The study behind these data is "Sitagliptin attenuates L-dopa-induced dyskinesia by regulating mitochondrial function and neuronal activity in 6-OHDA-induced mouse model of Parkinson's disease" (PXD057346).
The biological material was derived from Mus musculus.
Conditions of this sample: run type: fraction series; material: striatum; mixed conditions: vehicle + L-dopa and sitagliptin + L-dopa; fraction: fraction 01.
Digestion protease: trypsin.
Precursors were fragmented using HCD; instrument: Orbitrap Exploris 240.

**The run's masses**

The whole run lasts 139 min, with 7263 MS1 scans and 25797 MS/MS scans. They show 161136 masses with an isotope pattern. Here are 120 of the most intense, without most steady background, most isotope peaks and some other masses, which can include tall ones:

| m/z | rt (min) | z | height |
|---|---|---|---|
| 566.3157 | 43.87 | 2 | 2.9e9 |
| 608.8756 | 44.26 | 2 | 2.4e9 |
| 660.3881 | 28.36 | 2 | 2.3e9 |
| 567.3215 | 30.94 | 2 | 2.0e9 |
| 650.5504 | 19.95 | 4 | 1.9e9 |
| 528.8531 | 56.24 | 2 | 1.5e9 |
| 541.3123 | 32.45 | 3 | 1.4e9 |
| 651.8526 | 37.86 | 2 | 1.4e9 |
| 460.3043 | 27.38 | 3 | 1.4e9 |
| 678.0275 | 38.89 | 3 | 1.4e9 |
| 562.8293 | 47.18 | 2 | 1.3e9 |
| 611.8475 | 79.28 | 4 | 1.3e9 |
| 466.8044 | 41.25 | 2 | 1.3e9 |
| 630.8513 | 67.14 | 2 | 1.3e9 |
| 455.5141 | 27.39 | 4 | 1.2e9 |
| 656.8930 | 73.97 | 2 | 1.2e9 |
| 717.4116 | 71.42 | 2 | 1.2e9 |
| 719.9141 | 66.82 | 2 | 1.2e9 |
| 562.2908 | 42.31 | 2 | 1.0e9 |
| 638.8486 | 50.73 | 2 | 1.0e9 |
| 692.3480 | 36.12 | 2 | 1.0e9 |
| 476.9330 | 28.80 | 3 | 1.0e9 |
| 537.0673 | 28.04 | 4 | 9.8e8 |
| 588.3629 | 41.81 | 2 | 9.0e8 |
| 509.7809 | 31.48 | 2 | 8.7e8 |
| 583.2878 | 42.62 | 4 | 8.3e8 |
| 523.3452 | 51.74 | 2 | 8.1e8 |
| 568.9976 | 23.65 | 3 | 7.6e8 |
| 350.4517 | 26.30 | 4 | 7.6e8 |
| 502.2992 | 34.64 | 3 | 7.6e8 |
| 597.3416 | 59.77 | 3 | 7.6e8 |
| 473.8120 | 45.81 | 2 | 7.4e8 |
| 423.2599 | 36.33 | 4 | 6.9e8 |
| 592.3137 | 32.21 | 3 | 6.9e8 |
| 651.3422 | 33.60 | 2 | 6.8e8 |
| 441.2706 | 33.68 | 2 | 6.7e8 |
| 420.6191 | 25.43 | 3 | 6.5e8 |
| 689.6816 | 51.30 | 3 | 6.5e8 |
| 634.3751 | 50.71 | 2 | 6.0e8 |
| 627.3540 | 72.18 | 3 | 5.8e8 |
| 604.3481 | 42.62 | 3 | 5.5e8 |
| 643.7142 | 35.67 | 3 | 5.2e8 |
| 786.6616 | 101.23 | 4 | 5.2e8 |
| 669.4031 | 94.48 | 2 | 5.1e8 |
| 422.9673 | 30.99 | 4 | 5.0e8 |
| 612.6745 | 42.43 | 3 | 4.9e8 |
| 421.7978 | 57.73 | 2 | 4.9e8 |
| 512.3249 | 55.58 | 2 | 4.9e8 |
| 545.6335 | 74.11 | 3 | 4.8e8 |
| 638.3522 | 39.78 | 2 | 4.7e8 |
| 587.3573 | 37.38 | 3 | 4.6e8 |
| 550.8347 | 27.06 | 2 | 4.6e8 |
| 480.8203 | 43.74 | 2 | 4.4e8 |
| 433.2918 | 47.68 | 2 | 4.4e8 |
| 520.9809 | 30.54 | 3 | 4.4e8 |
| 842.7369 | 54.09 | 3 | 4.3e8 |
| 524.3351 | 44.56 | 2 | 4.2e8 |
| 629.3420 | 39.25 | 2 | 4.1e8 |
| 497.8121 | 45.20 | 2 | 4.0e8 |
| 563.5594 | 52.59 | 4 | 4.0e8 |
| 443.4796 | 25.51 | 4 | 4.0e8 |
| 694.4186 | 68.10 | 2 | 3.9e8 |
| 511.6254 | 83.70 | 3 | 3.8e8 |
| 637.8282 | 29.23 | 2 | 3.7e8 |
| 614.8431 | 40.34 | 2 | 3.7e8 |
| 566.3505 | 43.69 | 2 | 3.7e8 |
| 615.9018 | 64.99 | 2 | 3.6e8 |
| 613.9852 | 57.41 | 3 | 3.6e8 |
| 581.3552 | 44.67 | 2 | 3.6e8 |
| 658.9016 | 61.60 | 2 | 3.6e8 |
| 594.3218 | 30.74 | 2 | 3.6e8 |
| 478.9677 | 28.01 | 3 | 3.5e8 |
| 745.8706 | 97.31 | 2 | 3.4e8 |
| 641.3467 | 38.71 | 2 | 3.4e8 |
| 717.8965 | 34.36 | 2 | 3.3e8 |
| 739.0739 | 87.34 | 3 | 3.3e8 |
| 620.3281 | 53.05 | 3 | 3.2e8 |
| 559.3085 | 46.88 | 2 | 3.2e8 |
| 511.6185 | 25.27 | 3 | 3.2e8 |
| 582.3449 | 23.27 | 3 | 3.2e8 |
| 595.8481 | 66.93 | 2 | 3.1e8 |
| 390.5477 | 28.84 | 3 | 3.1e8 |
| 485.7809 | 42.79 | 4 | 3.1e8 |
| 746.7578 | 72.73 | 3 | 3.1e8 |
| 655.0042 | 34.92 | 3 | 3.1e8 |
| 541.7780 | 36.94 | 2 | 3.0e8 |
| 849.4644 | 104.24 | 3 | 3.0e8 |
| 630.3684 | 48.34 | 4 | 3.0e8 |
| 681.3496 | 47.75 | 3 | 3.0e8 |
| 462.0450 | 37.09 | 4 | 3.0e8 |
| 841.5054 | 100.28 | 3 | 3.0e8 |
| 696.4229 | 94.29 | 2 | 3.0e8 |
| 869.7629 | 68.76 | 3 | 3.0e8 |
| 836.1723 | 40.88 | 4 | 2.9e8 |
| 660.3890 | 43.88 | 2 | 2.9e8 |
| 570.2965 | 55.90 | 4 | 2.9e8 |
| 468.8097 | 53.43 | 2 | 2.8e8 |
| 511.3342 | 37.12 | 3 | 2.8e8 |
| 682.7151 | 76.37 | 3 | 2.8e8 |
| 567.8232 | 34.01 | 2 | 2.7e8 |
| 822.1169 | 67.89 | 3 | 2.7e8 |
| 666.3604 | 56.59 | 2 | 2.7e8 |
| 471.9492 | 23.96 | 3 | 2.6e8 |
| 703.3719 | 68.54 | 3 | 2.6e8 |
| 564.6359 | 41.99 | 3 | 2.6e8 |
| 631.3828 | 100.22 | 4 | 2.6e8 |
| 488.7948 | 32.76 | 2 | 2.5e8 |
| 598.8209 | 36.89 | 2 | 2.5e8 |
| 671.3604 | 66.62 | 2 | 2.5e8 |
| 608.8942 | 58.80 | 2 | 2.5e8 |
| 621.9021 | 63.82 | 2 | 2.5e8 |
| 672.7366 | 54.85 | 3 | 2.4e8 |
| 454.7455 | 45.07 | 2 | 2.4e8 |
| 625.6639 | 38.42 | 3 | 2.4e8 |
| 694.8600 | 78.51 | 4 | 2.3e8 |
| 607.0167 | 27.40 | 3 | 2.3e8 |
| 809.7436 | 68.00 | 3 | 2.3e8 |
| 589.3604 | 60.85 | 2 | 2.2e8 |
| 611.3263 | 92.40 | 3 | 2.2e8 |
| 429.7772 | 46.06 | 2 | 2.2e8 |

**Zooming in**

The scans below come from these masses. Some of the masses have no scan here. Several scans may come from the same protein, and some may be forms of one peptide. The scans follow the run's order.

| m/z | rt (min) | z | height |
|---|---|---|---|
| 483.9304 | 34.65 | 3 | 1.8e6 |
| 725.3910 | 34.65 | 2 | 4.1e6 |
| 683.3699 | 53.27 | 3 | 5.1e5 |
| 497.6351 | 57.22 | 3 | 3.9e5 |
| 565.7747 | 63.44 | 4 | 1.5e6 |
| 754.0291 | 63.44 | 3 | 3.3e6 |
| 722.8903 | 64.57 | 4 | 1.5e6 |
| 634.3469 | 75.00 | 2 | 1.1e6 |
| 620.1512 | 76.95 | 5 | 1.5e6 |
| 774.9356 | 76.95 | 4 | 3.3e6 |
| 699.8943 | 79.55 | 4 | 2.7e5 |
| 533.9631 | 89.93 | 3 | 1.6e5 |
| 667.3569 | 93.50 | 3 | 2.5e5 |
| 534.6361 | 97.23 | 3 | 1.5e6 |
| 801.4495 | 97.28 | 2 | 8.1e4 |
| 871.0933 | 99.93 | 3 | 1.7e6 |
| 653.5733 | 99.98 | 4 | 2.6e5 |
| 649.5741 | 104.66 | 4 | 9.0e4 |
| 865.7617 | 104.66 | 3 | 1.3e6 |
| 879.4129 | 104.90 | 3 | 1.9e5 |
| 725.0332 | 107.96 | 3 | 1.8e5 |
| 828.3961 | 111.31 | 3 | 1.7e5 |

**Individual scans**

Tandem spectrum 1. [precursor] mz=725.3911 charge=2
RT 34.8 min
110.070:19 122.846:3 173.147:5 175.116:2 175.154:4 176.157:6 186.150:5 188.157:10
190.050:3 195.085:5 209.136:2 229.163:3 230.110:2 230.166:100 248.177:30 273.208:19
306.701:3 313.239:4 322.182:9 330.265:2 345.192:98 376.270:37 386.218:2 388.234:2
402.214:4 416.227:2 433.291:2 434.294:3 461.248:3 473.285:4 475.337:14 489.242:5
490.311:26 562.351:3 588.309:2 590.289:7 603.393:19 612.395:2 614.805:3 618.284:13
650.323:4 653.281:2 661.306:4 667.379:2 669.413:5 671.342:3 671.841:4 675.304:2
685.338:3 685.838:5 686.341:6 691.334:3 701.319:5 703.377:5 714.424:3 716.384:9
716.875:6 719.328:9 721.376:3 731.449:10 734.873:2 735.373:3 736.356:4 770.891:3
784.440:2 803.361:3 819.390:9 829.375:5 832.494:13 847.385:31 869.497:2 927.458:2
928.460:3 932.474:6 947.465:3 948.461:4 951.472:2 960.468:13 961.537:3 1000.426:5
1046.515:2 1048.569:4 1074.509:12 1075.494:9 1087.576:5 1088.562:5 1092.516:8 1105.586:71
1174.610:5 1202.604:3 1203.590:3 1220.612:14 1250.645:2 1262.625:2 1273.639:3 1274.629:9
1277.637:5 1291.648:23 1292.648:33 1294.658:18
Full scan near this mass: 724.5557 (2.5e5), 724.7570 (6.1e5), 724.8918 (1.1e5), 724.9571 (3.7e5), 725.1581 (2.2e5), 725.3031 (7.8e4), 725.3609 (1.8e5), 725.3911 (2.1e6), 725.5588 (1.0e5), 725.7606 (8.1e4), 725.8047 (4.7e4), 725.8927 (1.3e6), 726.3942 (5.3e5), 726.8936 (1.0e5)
Proposed sequence: [TMT6plex]-N[Deamidated]GSETQLNK[TMT6plex], probability 0.99
Source protein: MAP kinase-activating death domain protein (Madd, Q80U28)
Marked peaks: 230.110 int(TQ) | 230.166 intact tag | 345.192 b1 | 376.270 y1 | 402.214 b2 | 461.248 a3 | 473.285 y2-NH3 | 489.242 b3 | 490.311 y2 | 590.289 a4 | 603.393 y3 | 618.284 b4 | 691.334 a5 | 701.319 b5-H2O | 714.424 y4-NH3 | 716.384 parent-H2O++ | 716.875 parent-NH3++ | 719.328 b5 | 731.449 y4 | 819.390 a6 | 829.375 b6-H2O | 832.494 y5 | 847.385 b6 | 932.474 a7 | 960.468 b7 | 961.537 y6 | 1046.515 a8 | 1048.569 y7 | 1074.509 b8 | 1087.576 y8-H2O | 1088.562 y8-NH3 | 1105.586 y8

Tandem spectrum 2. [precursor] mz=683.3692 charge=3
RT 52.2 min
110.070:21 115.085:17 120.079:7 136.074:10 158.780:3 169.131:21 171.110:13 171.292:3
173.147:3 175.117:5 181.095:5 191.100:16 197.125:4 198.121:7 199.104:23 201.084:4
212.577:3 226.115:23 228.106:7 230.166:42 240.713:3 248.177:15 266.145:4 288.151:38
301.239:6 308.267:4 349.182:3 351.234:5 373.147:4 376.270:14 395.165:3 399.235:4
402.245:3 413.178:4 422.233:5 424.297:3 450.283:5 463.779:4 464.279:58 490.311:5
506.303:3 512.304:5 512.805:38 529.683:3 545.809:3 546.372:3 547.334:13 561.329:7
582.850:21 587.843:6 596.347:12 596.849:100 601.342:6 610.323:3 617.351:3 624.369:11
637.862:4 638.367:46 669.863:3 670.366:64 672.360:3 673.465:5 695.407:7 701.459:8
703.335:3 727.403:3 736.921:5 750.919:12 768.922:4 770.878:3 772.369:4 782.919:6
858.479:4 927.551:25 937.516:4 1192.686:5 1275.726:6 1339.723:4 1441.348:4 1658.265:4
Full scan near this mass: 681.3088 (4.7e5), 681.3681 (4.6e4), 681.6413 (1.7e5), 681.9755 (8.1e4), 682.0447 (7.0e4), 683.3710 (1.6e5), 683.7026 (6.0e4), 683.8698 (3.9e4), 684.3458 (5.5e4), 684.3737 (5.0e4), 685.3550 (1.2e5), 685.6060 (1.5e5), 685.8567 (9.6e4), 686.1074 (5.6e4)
Proposed sequence: [TMT6plex]-GGK[TMT6plex]PEPPAM[Oxidation]PQPVPTA, probability 0.99
Source protein: Small ribosomal subunit protein uS3 (Rps3, P62908)
Marked peaks: 169.131 int(PV-CO) | 171.110 int(PT-CO) | 181.095 int(PT-H2O) | 191.100 y2 | 197.125 int(PV) | 198.121 int(PQ-CO) | 199.104 int(PT) | 226.115 int(PQ) | 230.166 intact tag | 266.145 int(PPA) | 288.151 y3 | 351.234 b3++ | 373.147 int(M[Oxidation]PQ) | 413.178 int(PPAM[Oxidation]) | 422.233 int(PQPV) | 464.279 b5++ | 512.805 b6++ | 561.329 b7++ | 587.843 b8-H2O++ | 596.849 b8++ | 670.366 b9++ | 673.465 a3 | 701.459 b3 | 782.919 b11++ | 927.551 b5 | 1192.686 b8 | 1275.726 b9-CH4SO | 1339.723 b9

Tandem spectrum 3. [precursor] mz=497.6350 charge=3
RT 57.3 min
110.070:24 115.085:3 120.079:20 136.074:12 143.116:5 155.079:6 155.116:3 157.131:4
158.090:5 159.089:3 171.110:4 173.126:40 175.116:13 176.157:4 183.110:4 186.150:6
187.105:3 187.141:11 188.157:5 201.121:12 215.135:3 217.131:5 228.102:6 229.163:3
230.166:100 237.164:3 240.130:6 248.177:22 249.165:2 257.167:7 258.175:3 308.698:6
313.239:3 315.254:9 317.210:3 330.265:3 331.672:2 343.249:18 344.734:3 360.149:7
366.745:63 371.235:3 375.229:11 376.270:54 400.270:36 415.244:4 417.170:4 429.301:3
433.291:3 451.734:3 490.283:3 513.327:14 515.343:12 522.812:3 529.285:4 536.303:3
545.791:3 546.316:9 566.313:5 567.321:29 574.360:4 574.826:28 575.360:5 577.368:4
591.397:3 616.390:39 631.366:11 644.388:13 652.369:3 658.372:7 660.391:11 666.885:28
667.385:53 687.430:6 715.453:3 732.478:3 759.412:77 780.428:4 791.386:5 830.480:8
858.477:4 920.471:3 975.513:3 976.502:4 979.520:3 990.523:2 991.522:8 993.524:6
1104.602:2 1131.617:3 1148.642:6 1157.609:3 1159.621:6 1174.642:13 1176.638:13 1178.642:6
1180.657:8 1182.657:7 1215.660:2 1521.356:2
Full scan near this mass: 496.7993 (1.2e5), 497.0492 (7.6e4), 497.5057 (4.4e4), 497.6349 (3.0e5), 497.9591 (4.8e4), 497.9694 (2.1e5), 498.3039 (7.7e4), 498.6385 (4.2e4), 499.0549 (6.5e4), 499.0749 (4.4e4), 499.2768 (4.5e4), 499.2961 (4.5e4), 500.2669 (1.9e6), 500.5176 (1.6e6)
Proposed sequence: [TMT6plex]-LGPFDVTRK[TMT6plex], probability 0.99
Source protein: Replication factor C subunit 1 (Rfc1, P35601)
Marked peaks: 120.079 immonium F | 230.166 intact tag | 258.175 y2-NH3++ | 308.698 y3-NH3++ | 315.254 a1 | 317.210 y3++ | 343.249 b1 | 360.149 int(PFD) | 366.745 y4++ | 376.270 y1 | 400.270 b2 | 417.170 int(GPFD) | 515.343 y2-NH3 | 546.316 y7++ | 566.313 y8-NH3++ | 574.826 y8++ | 616.390 y3-NH3 | 644.388 b4 | 715.453 y4-NH3 | 732.478 y4 | 759.412 b5 | 830.480 y5-NH3 | 858.477 b6 | 1131.617 y8-NH3 | 1148.642 y8

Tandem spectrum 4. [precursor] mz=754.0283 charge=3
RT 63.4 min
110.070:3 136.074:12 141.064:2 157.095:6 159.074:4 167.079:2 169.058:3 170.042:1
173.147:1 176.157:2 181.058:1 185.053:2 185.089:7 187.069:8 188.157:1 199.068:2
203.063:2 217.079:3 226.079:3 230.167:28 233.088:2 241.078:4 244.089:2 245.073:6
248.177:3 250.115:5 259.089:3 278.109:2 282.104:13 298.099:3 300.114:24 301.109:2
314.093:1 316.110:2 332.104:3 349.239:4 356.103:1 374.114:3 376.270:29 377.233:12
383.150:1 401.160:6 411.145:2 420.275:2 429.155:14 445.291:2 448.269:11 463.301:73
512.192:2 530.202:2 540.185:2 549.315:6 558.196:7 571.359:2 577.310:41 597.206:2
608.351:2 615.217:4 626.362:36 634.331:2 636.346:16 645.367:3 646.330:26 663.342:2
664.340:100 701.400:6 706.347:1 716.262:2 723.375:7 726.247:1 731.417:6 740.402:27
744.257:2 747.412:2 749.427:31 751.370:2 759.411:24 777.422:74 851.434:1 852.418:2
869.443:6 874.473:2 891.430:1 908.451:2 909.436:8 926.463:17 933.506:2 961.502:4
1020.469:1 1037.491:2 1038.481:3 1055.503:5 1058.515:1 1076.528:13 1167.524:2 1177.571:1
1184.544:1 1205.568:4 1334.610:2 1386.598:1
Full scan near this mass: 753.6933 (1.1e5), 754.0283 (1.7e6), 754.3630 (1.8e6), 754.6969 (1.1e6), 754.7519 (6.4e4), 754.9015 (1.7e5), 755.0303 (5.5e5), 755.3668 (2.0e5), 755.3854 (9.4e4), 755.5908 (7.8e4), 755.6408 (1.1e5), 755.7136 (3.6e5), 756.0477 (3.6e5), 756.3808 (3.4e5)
Proposed sequence: [TMT6plex]-FAESLPSDEEGENYSK[TMT6plex], probability 0.99
Source protein: Proenkephalin-A (Penk, P22005)
Marked peaks: 136.074 immonium Y | 157.095 int(PS-CO) | 159.074 int(EG-CO) | 167.079 int(PS-H2O) | 169.058 int(EG-H2O) | 185.053 int(SD-H2O) | 185.089 int(PS) | 187.069 int(EG) | 199.068 int(ES-H2O) | 203.063 int(SD) | 217.079 int(ES) | 226.079 int(EN-H2O) | 230.167 intact tag | 241.078 int(EE-H2O) | 244.089 int(EN) | 245.073 int(DE) | 250.115 int(NY-CO) | 259.089 int(EE) | 278.109 int(NY) | 282.104 int(PSD-H2O) | 298.099 int(EEG-H2O) | 300.114 int(PSD) | 301.109 int(GEN) | 314.093 int(SDE-H2O) | 316.110 int(EEG) | 332.104 int(SDE) | 349.239 a1 | 356.103 int(DEE-H2O) | 374.114 int(DEE) | 376.270 y1 | 377.233 b1 | 420.275 a2 | 429.155 int(PSDE) | 445.291 y2-H2O | 448.269 b2 | 463.301 y2 | 549.315 a3 | 558.196 int(PSDEE) | 577.310 b3 | 608.351 y3-H2O | 615.217 int(PSDEEG) | 626.362 y3 | 636.346 a4 | 646.330 b4-H2O | 664.340 b4 | 723.375 y4-NH3 | 740.402 y4 | 749.427 a5 | 759.411 b5-H2O | 777.422 b5 | 851.434 y5-H2O | 852.418 y5-NH3 | 869.443 y5 | 874.473 b6 | 908.451 y6-H2O | 909.436 y6-NH3 | 926.463 y6 | 933.506 a7 | 961.502 b7 | 1037.491 y7-H2O | 1038.481 y7-NH3 | 1055.503 y7 | 1058.515 b8-H2O | 1076.528 b8 | 1167.524 y8-NH3 | 1177.571 a9 | 1184.544 y8 | 1205.568 b9 | 1334.610 b10 | 1386.598 y10

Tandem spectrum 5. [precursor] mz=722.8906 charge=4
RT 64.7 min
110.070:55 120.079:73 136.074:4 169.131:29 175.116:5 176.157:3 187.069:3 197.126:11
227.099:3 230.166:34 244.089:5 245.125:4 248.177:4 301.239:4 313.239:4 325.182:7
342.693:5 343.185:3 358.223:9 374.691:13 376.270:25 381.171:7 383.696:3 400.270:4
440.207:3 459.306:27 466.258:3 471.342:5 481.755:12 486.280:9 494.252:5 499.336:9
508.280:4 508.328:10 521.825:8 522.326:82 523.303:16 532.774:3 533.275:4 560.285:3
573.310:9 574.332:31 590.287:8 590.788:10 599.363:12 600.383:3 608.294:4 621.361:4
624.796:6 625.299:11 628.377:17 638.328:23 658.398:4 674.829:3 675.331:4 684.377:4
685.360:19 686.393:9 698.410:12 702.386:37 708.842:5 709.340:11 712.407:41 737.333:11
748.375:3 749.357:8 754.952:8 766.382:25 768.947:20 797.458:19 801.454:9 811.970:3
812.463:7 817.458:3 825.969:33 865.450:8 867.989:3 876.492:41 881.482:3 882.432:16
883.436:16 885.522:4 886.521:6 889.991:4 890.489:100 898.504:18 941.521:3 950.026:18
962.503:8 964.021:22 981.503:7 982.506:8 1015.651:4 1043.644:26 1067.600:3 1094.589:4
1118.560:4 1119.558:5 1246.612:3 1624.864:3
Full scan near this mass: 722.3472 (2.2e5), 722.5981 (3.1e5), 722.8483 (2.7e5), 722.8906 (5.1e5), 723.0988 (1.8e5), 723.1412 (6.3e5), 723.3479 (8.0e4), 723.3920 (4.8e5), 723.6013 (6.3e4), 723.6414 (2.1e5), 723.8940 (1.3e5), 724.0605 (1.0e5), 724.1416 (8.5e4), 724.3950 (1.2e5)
Proposed sequence: [TMT6plex]-QQSIK[TMT6plex]PGPELGGEFPVQDM[Oxidation]K[TMT6plex], probability 0.99
Source protein: MAP kinase-activating death domain protein (Madd, Q80U28)
Marked peaks: 120.079 immonium F | 169.131 int(PV-CO) | 187.069 int(GE) | 197.126 int(PV) | 227.099 int(PE) | 230.166 intact tag | 244.089 int(QD) | 245.125 int(FP) | 325.182 int(PVQ) | 358.223 b1 | 374.691 y4-H2O++ | 376.270 y1 | 381.171 int(PGPE) | 383.696 y4++ | 440.207 int(PVQD) | 459.306 y2-CH4SO | 471.342 int(IK[TMT6plex]) | 481.755 y6++ | 486.280 b2 | 494.252 int(PGPEL) | 522.326 b5++ | 523.303 y2 | 573.310 b3 | 574.332 y3-CH4SO | 599.363 b7++ | 638.328 y3 | 658.398 a4 | 686.393 b4 | 702.386 y4-CH4SO | 712.407 b9++ | 748.375 y4-H2O | 749.357 y4-NH3 | 766.382 y4 | 768.947 b10++ | 797.458 b11++ | 801.454 y5-CH4SO | 817.458 b12-NH3++ | 825.969 b12++ | 865.450 y5 | 881.482 b13-H2O++ | 890.489 b13++ | 898.504 y6-CH4SO | 962.503 y6 | 964.021 b14++ | 1015.651 a5 | 1043.644 b5

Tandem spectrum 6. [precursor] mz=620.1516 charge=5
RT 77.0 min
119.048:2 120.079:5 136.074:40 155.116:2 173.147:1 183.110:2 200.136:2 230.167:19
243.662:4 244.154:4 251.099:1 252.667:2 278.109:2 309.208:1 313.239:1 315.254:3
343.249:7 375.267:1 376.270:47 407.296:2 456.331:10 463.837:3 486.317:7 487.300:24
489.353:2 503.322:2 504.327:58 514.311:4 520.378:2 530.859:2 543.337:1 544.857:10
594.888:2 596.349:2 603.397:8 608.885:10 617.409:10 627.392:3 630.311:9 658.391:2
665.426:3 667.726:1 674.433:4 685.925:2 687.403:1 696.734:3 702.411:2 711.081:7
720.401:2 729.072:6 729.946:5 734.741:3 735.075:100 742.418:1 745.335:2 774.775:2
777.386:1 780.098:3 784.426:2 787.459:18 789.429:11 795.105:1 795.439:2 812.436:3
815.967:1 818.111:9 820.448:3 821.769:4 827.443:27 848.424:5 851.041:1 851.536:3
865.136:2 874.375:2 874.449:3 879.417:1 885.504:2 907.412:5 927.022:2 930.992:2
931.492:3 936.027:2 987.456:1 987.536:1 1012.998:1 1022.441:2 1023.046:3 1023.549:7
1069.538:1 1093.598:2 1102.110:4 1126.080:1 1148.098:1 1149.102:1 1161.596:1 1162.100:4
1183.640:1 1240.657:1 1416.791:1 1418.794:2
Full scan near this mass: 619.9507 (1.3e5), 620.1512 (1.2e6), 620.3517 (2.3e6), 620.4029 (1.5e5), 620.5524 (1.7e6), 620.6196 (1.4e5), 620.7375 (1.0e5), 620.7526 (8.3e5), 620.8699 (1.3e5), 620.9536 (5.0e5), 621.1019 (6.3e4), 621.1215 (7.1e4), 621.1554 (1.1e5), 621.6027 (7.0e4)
Proposed sequence: [TMT6plex]-LIFAGK[TMT6plex]QLEDGRTLSDYNIQK[TMT6plex], probability 0.99
Source protein: Ubiquitin-ribosomal protein eS31 fusion protein (Rps27a, P62983) (or a close relative)
Marked peaks: 120.079 immonium F | 136.074 immonium Y | 230.167 intact tag | 244.154 y2-NH3++ | 252.667 y2++ | 278.109 int(YN) | 309.208 y3++ | 315.254 a1 | 343.249 b1 | 376.270 y1 | 456.331 b2 | 486.317 y2-H2O | 487.300 y2-NH3 | 504.327 y2 | 543.337 int(GK[TMT6plex]Q) | 544.857 b6++ | 596.349 b12+++ | 603.397 b3 | 608.885 b7++ | 617.409 y3 | 665.426 b8++ | 667.726 b14+++ | 674.433 b4 | 696.734 b15+++ | 729.946 b9++ | 735.075 b16+++ | 787.459 b10++ | 789.429 b17+++ | 815.967 b11++ | 827.443 b18+++ | 865.136 b19+++ | 885.504 b12-NH3++ | 936.027 b13-NH3++ | 1093.598 b16-NH3++ | 1102.110 b16++ | 1183.640 b17++ | 1240.657 b18++

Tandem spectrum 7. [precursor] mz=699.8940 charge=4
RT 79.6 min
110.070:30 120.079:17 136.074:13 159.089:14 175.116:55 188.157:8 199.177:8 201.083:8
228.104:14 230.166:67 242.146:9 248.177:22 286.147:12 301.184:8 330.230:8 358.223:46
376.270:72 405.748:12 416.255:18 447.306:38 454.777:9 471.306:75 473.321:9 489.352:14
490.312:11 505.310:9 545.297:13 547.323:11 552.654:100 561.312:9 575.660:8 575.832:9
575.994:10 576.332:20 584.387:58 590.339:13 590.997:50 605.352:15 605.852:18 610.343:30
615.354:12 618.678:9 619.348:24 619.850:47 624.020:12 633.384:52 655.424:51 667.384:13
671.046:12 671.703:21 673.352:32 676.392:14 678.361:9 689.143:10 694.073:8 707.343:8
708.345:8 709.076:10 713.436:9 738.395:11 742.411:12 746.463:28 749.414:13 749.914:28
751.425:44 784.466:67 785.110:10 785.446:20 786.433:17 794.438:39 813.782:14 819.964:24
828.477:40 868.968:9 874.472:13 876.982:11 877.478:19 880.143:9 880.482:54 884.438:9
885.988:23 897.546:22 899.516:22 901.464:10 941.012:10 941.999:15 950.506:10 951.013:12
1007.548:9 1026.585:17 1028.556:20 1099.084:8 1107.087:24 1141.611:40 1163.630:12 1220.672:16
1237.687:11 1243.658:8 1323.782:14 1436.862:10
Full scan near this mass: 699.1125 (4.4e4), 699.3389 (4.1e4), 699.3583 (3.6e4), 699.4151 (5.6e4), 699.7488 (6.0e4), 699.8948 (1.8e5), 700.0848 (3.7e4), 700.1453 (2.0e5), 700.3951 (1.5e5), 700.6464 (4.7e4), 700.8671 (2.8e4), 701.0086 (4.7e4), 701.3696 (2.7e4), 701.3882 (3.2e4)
Proposed sequence: [TMT6plex]-QLIAELEN[Deamidated]K[TMT6plex]NREILQEIQR, probability 0.98
Source protein: Dystrobrevin alpha (Dtna, Q9D2N4) (or a close relative)
Marked peaks: 175.116 y1 | 201.083 int(AE) | 230.166 intact tag | 242.146 int(LQ) | 286.147 y2-NH3 | 330.230 a1 | 358.223 b1 | 416.255 y3 | 471.306 b2 | 545.297 y4 | 552.654 y11+++ | 584.387 b3 | 590.339 b11+++ | 590.997 y12+++ | 655.424 b4 | 671.046 b13+++ | 671.703 y14+++ | 673.352 y5 | 738.395 y16+++ | 751.425 b15+++ | 784.466 b5 | 786.433 y6 | 794.438 b16+++ | 813.782 y18+++ | 819.964 y11-NH3++ | 828.477 y11++ | 876.982 y12-H2O++ | 877.478 y12-NH3++ | 885.988 y12++ | 897.546 b6 | 899.516 y7 | 941.012 b12-NH3++ | 941.999 y13-NH3++ | 950.506 y13++ | 951.013 y13++ isotope | 1026.585 b7 | 1028.556 y8 | 1107.087 y16++ | 1141.611 b8 | 1163.630 y17++

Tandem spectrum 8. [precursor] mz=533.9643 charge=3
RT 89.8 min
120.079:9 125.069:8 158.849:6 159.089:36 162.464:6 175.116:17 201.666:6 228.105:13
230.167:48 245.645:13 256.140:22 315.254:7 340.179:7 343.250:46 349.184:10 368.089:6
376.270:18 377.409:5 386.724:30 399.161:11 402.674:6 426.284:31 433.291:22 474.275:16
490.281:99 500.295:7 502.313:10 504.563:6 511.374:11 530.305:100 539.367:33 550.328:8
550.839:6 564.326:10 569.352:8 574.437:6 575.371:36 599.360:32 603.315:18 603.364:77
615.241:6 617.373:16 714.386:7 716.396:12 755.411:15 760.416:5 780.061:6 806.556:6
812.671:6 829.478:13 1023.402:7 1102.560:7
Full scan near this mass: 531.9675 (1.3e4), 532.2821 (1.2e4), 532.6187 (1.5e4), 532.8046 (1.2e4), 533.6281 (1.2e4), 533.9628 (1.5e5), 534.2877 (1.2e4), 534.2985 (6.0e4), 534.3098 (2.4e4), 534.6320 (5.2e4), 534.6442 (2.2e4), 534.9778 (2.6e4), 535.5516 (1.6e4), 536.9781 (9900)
Proposed sequence: [TMT6plex]-IM[Oxidation]LPWD[Dehydrated]PSGK[TMT6plex], probability 0.50; [TMT6plex]-IM[Oxidation]LPWDPS[Dehydrated]GK[TMT6plex], probability 0.40
Source protein: Small ribosomal subunit protein uS3 (Rps3, P62908)
Marked peaks (best match): 159.089 immonium W | 230.167 intact tag | 315.254 a1 | 343.250 b1 | 349.184 y5-NH3++ | 376.270 y1 | 426.284 b2-CH4SO | 433.291 y2 | 490.281 b2 | 502.313 y3-H2O | 539.367 b3-CH4SO | 575.371 a3 | 599.360 y4-H2O | 603.364 b3 | 617.373 y4 | 714.386 y5

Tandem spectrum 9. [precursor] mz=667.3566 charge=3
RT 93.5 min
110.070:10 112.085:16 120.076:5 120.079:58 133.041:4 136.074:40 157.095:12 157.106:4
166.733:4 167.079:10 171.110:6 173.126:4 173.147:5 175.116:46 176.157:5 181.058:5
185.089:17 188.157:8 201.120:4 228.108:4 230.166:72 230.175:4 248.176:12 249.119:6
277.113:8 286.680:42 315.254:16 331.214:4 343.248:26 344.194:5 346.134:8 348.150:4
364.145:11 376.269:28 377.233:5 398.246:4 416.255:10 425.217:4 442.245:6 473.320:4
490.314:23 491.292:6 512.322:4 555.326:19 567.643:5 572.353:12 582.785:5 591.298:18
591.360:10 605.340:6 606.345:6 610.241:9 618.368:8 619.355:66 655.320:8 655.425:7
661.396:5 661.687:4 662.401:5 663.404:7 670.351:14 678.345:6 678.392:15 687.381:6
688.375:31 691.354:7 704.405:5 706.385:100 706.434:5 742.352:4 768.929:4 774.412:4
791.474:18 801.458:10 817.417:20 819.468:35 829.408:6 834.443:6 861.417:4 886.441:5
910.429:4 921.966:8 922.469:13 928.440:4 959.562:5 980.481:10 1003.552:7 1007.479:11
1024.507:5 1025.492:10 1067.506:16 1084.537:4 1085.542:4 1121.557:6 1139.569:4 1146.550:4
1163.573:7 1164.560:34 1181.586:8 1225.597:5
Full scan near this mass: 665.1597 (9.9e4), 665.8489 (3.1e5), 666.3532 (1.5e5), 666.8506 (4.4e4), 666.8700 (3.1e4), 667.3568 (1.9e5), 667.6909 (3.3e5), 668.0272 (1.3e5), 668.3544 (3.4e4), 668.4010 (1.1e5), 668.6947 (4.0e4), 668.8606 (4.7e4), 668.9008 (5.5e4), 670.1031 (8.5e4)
Proposed sequence: [TMT6plex]-LFESLPSYFDLQRR, probability 0.99
Source protein: T-cell activation inhibitor, mitochondrial (TCAIM, Q66JZ4)
Marked peaks: 112.085 immonium R-NH3 | 120.079 immonium F | 136.074 immonium Y | 157.095 int(PS-CO) | 157.106 y1-H2O | 167.079 int(PS-H2O) | 173.126 int(SL-CO) | 175.116 y1 | 185.089 int(PS) | 201.120 int(SL) | 230.166 intact tag | 249.119 int(FE-CO) | 277.113 int(FE) | 286.680 y4++ | 315.254 a1 | 331.214 y2 | 343.248 b1 | 344.194 y5++ | 346.134 int(FES-H2O) | 348.150 int(PSY) | 364.145 int(FES) | 398.246 int(LQR) | 442.245 y3-NH3 | 490.314 b2 | 555.326 y4-NH3 | 572.353 y4 | 582.785 y9-NH3++ | 591.298 y9++ | 591.360 a3 | 610.241 int(PSYFD) | 619.355 b3 | 670.351 y5-NH3 | 678.392 a4 | 687.381 y5 | 688.375 b4-H2O | 691.354 y11++ | 706.385 b4 | 791.474 a5 | 801.458 b5-H2O | 817.417 y6-NH3 | 819.468 b5 | 829.408 y13++ | 834.443 y6 | 980.481 y7-NH3 | 1003.552 b7 | 1067.506 y8-NH3 | 1084.537 y8 | 1085.542 y8 isotope | 1163.573 y9-H2O | 1164.560 y9-NH3 | 1181.586 y9

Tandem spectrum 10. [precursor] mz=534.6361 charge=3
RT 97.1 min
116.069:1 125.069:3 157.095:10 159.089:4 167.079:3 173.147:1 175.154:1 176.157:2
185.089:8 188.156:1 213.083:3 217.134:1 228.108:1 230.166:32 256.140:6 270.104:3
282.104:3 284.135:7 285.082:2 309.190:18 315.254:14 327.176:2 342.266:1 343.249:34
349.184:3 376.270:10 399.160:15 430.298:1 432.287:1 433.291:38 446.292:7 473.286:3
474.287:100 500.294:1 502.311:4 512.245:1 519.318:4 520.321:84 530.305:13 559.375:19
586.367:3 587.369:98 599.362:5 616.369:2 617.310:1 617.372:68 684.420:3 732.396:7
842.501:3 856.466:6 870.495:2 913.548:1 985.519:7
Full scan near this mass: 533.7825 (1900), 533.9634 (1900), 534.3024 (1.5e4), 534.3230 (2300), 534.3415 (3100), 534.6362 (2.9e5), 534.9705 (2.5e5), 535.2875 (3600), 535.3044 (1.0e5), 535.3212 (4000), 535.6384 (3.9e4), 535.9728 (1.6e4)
Proposed sequence: [TMT6plex]-IMLPWDPSGK[TMT6plex], probability 0.99
Source protein: Small ribosomal subunit protein uS3 (Rps3, P62908)
Marked peaks: 157.095 int(PS-CO) | 159.089 immonium W | 167.079 int(PS-H2O) | 185.089 int(PS) | 213.083 int(DP) | 230.166 intact tag | 256.140 int(PW-CO) | 284.135 int(PW) | 309.190 y4++ | 315.254 a1 | 343.249 b1 | 376.270 y1 | 399.160 int(PWD) | 433.291 y2 | 446.292 a2 | 474.287 b2 | 502.311 y3-H2O | 512.245 int(LPWD) | 520.321 y3 | 559.375 a3 | 587.369 b3 | 599.362 y4-H2O | 617.372 y4 | 684.420 b4 | 732.396 y5 | 842.501 a5 | 870.495 b5 | 985.519 b6

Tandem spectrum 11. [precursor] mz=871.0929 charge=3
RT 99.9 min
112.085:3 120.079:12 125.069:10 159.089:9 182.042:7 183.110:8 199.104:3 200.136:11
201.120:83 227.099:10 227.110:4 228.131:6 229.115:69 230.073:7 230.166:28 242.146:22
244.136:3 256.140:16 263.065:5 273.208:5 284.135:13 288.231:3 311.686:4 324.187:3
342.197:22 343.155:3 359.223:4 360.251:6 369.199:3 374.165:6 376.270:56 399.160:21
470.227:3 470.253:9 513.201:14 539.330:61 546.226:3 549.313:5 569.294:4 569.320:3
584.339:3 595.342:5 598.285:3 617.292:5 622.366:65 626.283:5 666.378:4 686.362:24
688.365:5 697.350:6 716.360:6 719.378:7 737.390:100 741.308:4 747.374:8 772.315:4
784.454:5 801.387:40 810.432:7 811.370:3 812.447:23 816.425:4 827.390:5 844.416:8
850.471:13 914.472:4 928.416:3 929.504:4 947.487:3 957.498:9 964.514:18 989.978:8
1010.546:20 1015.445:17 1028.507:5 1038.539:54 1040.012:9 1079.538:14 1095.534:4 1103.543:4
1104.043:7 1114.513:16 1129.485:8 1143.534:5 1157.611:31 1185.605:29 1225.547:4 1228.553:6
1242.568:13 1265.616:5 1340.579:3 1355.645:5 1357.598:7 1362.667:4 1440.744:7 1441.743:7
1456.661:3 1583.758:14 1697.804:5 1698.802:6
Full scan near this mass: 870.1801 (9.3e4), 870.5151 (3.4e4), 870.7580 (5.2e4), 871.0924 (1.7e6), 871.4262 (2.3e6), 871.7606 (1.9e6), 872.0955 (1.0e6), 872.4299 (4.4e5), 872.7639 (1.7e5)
Proposed sequence: DLLQVSRPEFPWDNIDM[Oxidation]YK[TMT6plex], probability 0.99
Source protein: Proenkephalin-A (Penk, P22005)
Marked peaks: 112.085 immonium R-NH3 | 120.079 immonium F | 159.089 immonium W | 199.104 int(PE-CO) | 200.136 int(QV-CO) | 201.120 a2 | 227.099 int(PE) | 228.131 int(QV) | 229.115 b2 | 230.073 int(DN) | 230.166 intact tag | 242.146 int(LQ) | 244.136 int(SR) | 256.140 int(PW-CO) | 263.065 int(DM[Oxidation]) | 284.135 int(PW) | 324.187 b3-H2O | 342.197 b3 | 343.155 int(DNI) | 374.165 int(PEF) | 376.270 y1 | 399.160 int(PWD) | 470.227 int(SRPE) | 470.253 b4 | 513.201 int(PWDN) | 539.330 y2 | 546.226 int(FPWD) | 569.320 b5 | 622.366 y3-CH4SO | 626.283 int(PWDNI) | 686.362 y3 | 737.390 y4-CH4SO | 741.308 int(PWDNID) | 772.315 int(PEFPWD) | 784.454 a7 | 801.387 y4 | 812.447 b7 | 850.471 y5-CH4SO | 914.472 y5 | 964.514 y6-CH4SO | 1010.546 a9 | 1028.507 y6 | 1038.539 b9 | 1079.538 y7-CH4SO | 1143.534 y7 | 1157.611 a10 | 1185.605 b10 | 1265.616 y8-CH4SO | 1362.667 y9-CH4SO | 1583.758 b13 | 1697.804 b14 | 1698.802 b14 isotope

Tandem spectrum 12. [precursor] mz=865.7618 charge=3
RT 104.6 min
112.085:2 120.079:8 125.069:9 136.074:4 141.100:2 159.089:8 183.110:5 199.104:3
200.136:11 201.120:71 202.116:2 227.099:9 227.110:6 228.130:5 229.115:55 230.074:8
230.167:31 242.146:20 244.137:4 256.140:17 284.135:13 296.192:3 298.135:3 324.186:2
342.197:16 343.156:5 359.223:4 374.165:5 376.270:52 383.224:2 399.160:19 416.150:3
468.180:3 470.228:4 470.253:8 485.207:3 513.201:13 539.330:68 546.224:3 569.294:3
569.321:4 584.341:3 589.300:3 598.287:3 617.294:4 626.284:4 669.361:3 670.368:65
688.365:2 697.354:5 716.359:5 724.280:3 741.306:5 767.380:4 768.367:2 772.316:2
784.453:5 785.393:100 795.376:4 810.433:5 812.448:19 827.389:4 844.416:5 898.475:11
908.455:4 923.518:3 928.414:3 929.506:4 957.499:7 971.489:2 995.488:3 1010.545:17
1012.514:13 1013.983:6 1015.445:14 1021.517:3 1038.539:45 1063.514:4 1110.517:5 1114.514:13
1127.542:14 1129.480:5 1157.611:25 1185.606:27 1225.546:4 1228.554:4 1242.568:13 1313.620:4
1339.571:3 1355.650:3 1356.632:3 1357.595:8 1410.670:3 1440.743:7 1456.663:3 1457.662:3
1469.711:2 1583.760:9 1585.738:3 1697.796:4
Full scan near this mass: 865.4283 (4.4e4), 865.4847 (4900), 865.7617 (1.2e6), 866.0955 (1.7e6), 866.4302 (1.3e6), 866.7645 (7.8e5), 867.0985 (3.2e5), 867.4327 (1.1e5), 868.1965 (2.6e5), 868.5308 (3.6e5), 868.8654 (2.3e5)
Against scan 11, this peptide measures about 15.99 Da lighter. Shared peaks include scan 11's b5, b7, b9, b10, b13, b14, y1 and y2. Moved by the same mass: scan 11's y3 to 670.368, y4 to 785.393, y5 to 898.475, y6 to 1012.514, y7 to 1127.542.
Proposed sequence: DLLQVSRPEFPWDNIDMYK[TMT6plex], probability 0.99
Source protein: Proenkephalin-A (Penk, P22005)
Marked peaks: 112.085 immonium R-NH3 | 120.079 immonium F | 136.074 immonium Y | 159.089 immonium W | 199.104 int(PE-CO) | 200.136 int(QV-CO) | 201.120 a2 | 227.099 int(PE) | 228.130 int(QV) | 229.115 b2 | 230.074 int(DN) | 230.167 intact tag | 242.146 int(LQ) | 244.137 int(SR) | 256.140 int(PW-CO) | 284.135 int(PW) | 324.186 b3-H2O | 342.197 b3 | 343.156 int(DNI) | 374.165 int(PEF) | 376.270 y1 | 399.160 int(PWD) | 416.150 int(WDN) | 470.228 int(SRPE) | 470.253 b4 | 513.201 int(PWDN) | 539.330 y2 | 546.224 int(FPWD) | 569.321 b5 | 626.284 int(PWDNI) | 670.368 y3 | 741.306 int(PWDNID) | 767.380 y4-H2O | 768.367 y4-NH3 | 772.316 int(PEFPWD) | 784.453 a7 | 785.393 y4 | 812.448 b7 | 898.475 y5 | 995.488 y6-NH3 | 1010.545 a9 | 1012.514 y6 | 1013.983 y14++ | 1021.517 b9-NH3 | 1038.539 b9 | 1063.514 y15++ | 1110.517 b18++ | 1127.542 y7 | 1157.611 a10 | 1185.606 b10 | 1313.620 y8 | 1410.670 y9 | 1583.760 b13 | 1697.796 b14

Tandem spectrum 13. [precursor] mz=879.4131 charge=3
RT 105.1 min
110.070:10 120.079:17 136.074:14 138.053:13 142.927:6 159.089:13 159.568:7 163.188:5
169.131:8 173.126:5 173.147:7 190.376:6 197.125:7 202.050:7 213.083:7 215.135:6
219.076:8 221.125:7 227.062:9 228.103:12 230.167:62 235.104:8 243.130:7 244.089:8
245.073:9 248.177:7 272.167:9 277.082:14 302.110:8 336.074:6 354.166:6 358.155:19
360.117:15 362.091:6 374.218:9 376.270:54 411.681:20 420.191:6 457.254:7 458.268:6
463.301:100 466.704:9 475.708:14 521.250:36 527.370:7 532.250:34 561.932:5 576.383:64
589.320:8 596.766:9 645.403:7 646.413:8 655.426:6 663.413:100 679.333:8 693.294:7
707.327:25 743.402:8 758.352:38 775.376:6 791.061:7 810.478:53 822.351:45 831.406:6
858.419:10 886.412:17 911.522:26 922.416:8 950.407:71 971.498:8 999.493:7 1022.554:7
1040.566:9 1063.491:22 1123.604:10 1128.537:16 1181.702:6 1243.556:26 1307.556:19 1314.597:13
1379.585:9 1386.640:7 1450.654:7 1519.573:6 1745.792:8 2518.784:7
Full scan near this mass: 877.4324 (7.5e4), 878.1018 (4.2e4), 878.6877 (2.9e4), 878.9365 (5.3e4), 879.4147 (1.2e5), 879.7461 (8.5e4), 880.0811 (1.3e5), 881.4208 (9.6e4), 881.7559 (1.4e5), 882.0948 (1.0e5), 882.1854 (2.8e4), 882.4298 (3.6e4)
Proposed sequence: [TMT6plex]-GSM[Oxidation]WDQLEDAAM[Oxidation]ETFSLSK[TMT6plex], probability 0.99
Source protein: MAP kinase-activating death domain protein (Madd, Q80U28)
Marked peaks: 120.079 immonium F | 159.089 immonium W | 215.135 int(LE-CO) | 219.076 int(AM[Oxidation]) | 227.062 int(ED-H2O) | 230.167 intact tag | 235.104 int(FS) | 243.130 int(LE) | 244.089 int(DQ) | 245.073 int(ED) | 277.082 int(M[Oxidation]E) | 302.110 int(WD) | 358.155 int(LED) | 374.218 b2 | 376.270 y1 | 457.254 b3-CH4SO | 463.301 y2 | 521.250 b3 | 576.383 y3 | 645.403 y4-H2O | 663.413 y4 | 679.333 a4 | 707.327 b4 | 758.352 b5-CH4SO | 810.478 y5 | 822.351 b5 | 886.412 b6-CH4SO | 911.522 y6 | 922.416 a6 | 950.407 b6 | 999.493 b7-CH4SO | 1022.554 y7-H2O | 1040.566 y7 | 1063.491 b7 | 1123.604 y8-CH4SO | 1128.537 b8-CH4SO | 1243.556 b9-CH4SO | 1307.556 b9 | 1314.597 b10-CH4SO

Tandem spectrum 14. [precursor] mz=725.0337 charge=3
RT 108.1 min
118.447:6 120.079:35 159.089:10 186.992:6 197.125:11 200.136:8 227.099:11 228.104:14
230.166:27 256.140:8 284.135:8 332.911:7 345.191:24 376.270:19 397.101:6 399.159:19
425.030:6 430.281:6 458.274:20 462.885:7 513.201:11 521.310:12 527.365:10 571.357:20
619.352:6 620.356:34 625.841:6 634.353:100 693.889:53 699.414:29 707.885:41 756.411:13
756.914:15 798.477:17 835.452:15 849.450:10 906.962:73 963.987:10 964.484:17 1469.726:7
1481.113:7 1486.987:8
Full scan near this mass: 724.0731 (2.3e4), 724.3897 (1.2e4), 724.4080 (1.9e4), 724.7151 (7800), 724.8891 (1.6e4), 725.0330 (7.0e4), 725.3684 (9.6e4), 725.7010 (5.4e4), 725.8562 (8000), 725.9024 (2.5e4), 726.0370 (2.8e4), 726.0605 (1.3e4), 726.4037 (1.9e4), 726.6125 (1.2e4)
Proposed sequence: [TMT6plex]-DLLQVSRPEFPWDNID, probability 0.99
Source protein: Proenkephalin-A (Penk, P22005)
Marked peaks: 120.079 immonium F | 159.089 immonium W | 227.099 int(PE) | 230.166 intact tag | 256.140 int(PW-CO) | 284.135 int(PW) | 345.191 b1 | 399.159 int(PWD) | 430.281 a2 | 458.274 b2 | 513.201 int(PWDN) | 521.310 b7++ | 571.357 b3 | 625.841 b9-NH3++ | 634.353 b9++ | 699.414 b4 | 707.885 b10++ | 756.411 b11++ | 756.914 b11++ isotope | 798.477 b5 | 849.450 b12++ | 906.962 b13++ | 963.987 b14++ | 964.484 b14++ isotope

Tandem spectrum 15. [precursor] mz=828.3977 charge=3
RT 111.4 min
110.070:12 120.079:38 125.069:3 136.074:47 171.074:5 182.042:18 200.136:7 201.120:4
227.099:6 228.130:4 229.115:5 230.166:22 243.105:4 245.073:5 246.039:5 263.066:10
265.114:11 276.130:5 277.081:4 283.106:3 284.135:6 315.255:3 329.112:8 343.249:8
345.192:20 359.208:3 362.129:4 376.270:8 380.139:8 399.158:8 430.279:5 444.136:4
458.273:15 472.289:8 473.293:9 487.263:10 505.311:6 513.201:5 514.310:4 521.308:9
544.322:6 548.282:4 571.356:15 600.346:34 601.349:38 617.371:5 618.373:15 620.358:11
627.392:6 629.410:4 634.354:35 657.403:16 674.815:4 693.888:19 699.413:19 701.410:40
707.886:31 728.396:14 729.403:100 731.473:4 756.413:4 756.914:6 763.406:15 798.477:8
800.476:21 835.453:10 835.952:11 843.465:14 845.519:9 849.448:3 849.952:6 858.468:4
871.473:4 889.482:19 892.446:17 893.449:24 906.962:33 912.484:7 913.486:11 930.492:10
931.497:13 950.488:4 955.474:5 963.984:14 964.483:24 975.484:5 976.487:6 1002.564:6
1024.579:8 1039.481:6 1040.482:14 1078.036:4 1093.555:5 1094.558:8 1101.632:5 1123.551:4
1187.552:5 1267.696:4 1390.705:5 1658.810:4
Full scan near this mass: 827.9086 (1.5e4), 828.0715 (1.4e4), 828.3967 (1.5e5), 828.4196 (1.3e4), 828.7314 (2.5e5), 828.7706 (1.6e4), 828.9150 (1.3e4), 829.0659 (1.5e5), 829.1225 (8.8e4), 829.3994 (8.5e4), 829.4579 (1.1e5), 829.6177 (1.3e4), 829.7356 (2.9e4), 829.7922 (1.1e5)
Compared with scan 14, this peptide measures about 310.09 Da heavier. Recurring here: that scan's b5, b7++, b9++, b10++, b11++, b12++, b13++ and b14++.
Proposed sequence: [TMT6plex]-DLLQVSRPEFPWDNIDM[Oxidation]Y, probability 0.99
Source protein: Proenkephalin-A (Penk, P22005)
Marked peaks: 120.079 immonium F | 136.074 immonium Y | 230.166 intact tag | 265.114 y2-CH4SO | 329.112 y2 | 345.192 b1 | 380.139 y3-CH4SO | 399.158 int(PWD) | 430.279 a2 | 444.136 y3 | 458.273 b2 | 513.201 int(PWDN) | 521.308 b7++ | 571.356 b3 | 634.354 b9++ | 699.413 b4 | 707.886 b10++ | 756.413 b11++ | 756.914 b11++ isotope | 798.477 b5 | 849.448 b12++ | 849.952 b12++ isotope | 906.962 b13++ | 955.474 b14-NH3++ | 963.984 b14++ | 964.483 b14++ isotope | 1024.579 b7-NH3 | 1078.036 b16++ | 1267.696 b9

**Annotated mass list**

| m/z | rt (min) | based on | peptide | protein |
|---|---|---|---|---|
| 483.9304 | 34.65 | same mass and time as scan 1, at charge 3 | [TMT6plex]-N[Deamidated]GSETQLNK[TMT6plex] | Madd |
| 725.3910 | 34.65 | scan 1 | [TMT6plex]-N[Deamidated]GSETQLNK[TMT6plex] | Madd |
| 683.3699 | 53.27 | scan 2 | [TMT6plex]-GGK[TMT6plex]PEPPAM[Oxidation]PQPVPTA | Rps3 |
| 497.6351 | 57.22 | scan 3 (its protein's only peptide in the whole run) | [TMT6plex]-LGPFDVTRK[TMT6plex] | Rfc1 (rests on one peptide) |
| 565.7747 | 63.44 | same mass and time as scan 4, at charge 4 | [TMT6plex]-FAESLPSDEEGENYSK[TMT6plex] | Penk |
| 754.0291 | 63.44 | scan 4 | [TMT6plex]-FAESLPSDEEGENYSK[TMT6plex] | Penk |
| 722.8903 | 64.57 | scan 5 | [TMT6plex]-QQSIK[TMT6plex]PGPELGGEFPVQDM[Oxidation]K[TMT6plex] | Madd |
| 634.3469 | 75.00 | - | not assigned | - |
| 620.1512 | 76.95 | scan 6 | [TMT6plex]-LIFAGK[TMT6plex]QLEDGRTLSDYNIQK[TMT6plex] | Rps27a (or a close relative) |
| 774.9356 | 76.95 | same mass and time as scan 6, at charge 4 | [TMT6plex]-LIFAGK[TMT6plex]QLEDGRTLSDYNIQK[TMT6plex] | Rps27a (or a close relative) |
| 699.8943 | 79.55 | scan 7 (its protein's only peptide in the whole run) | [TMT6plex]-QLIAELEN[Deamidated]K[TMT6plex]NREILQEIQR | Dtna (or a close relative) (rests on one peptide) |
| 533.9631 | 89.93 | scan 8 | [TMT6plex]-IM[Oxidation]LPWD[Dehydrated]PSGK[TMT6plex] (site uncertain) | Rps3 |
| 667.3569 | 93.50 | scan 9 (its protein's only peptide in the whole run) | [TMT6plex]-LFESLPSYFDLQRR | TCAIM (rests on one peptide) |
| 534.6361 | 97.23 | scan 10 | [TMT6plex]-IMLPWDPSGK[TMT6plex] | Rps3 |
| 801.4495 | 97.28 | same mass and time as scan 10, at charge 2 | [TMT6plex]-IMLPWDPSGK[TMT6plex] | Rps3 |
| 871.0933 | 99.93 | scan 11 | DLLQVSRPEFPWDNIDM[Oxidation]YK[TMT6plex] | Penk |
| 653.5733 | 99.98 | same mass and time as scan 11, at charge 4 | DLLQVSRPEFPWDNIDM[Oxidation]YK[TMT6plex] | Penk |
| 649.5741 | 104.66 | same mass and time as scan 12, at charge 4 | DLLQVSRPEFPWDNIDMYK[TMT6plex] | Penk |
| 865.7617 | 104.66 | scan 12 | DLLQVSRPEFPWDNIDMYK[TMT6plex] | Penk |
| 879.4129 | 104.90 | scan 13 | [TMT6plex]-GSM[Oxidation]WDQLEDAAM[Oxidation]ETFSLSK[TMT6plex] | Madd |
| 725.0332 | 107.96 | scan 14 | [TMT6plex]-DLLQVSRPEFPWDNID | Penk |
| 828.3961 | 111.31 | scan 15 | [TMT6plex]-DLLQVSRPEFPWDNIDM[Oxidation]Y | Penk |

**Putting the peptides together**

- Scans 1, 5 and 13: 3 peptides of MAP kinase-activating death domain protein (Madd, Q80U28). These scans cover residues 1290-1308, 1497-1505 and 1529-1548 of its 1577 residues.
- Scans 2, 8 and 10: 2 peptides of Small ribosomal subunit protein uS3 (Rps3, P62908). These scans cover residues 188-197 and 228-243 of its 243 residues.
- Scans 4, 11, 12, 14 and 15: 4 peptides of Proenkephalin-A (Penk, P22005). These scans cover residues 67-85 and 238-253 of its 268 residues.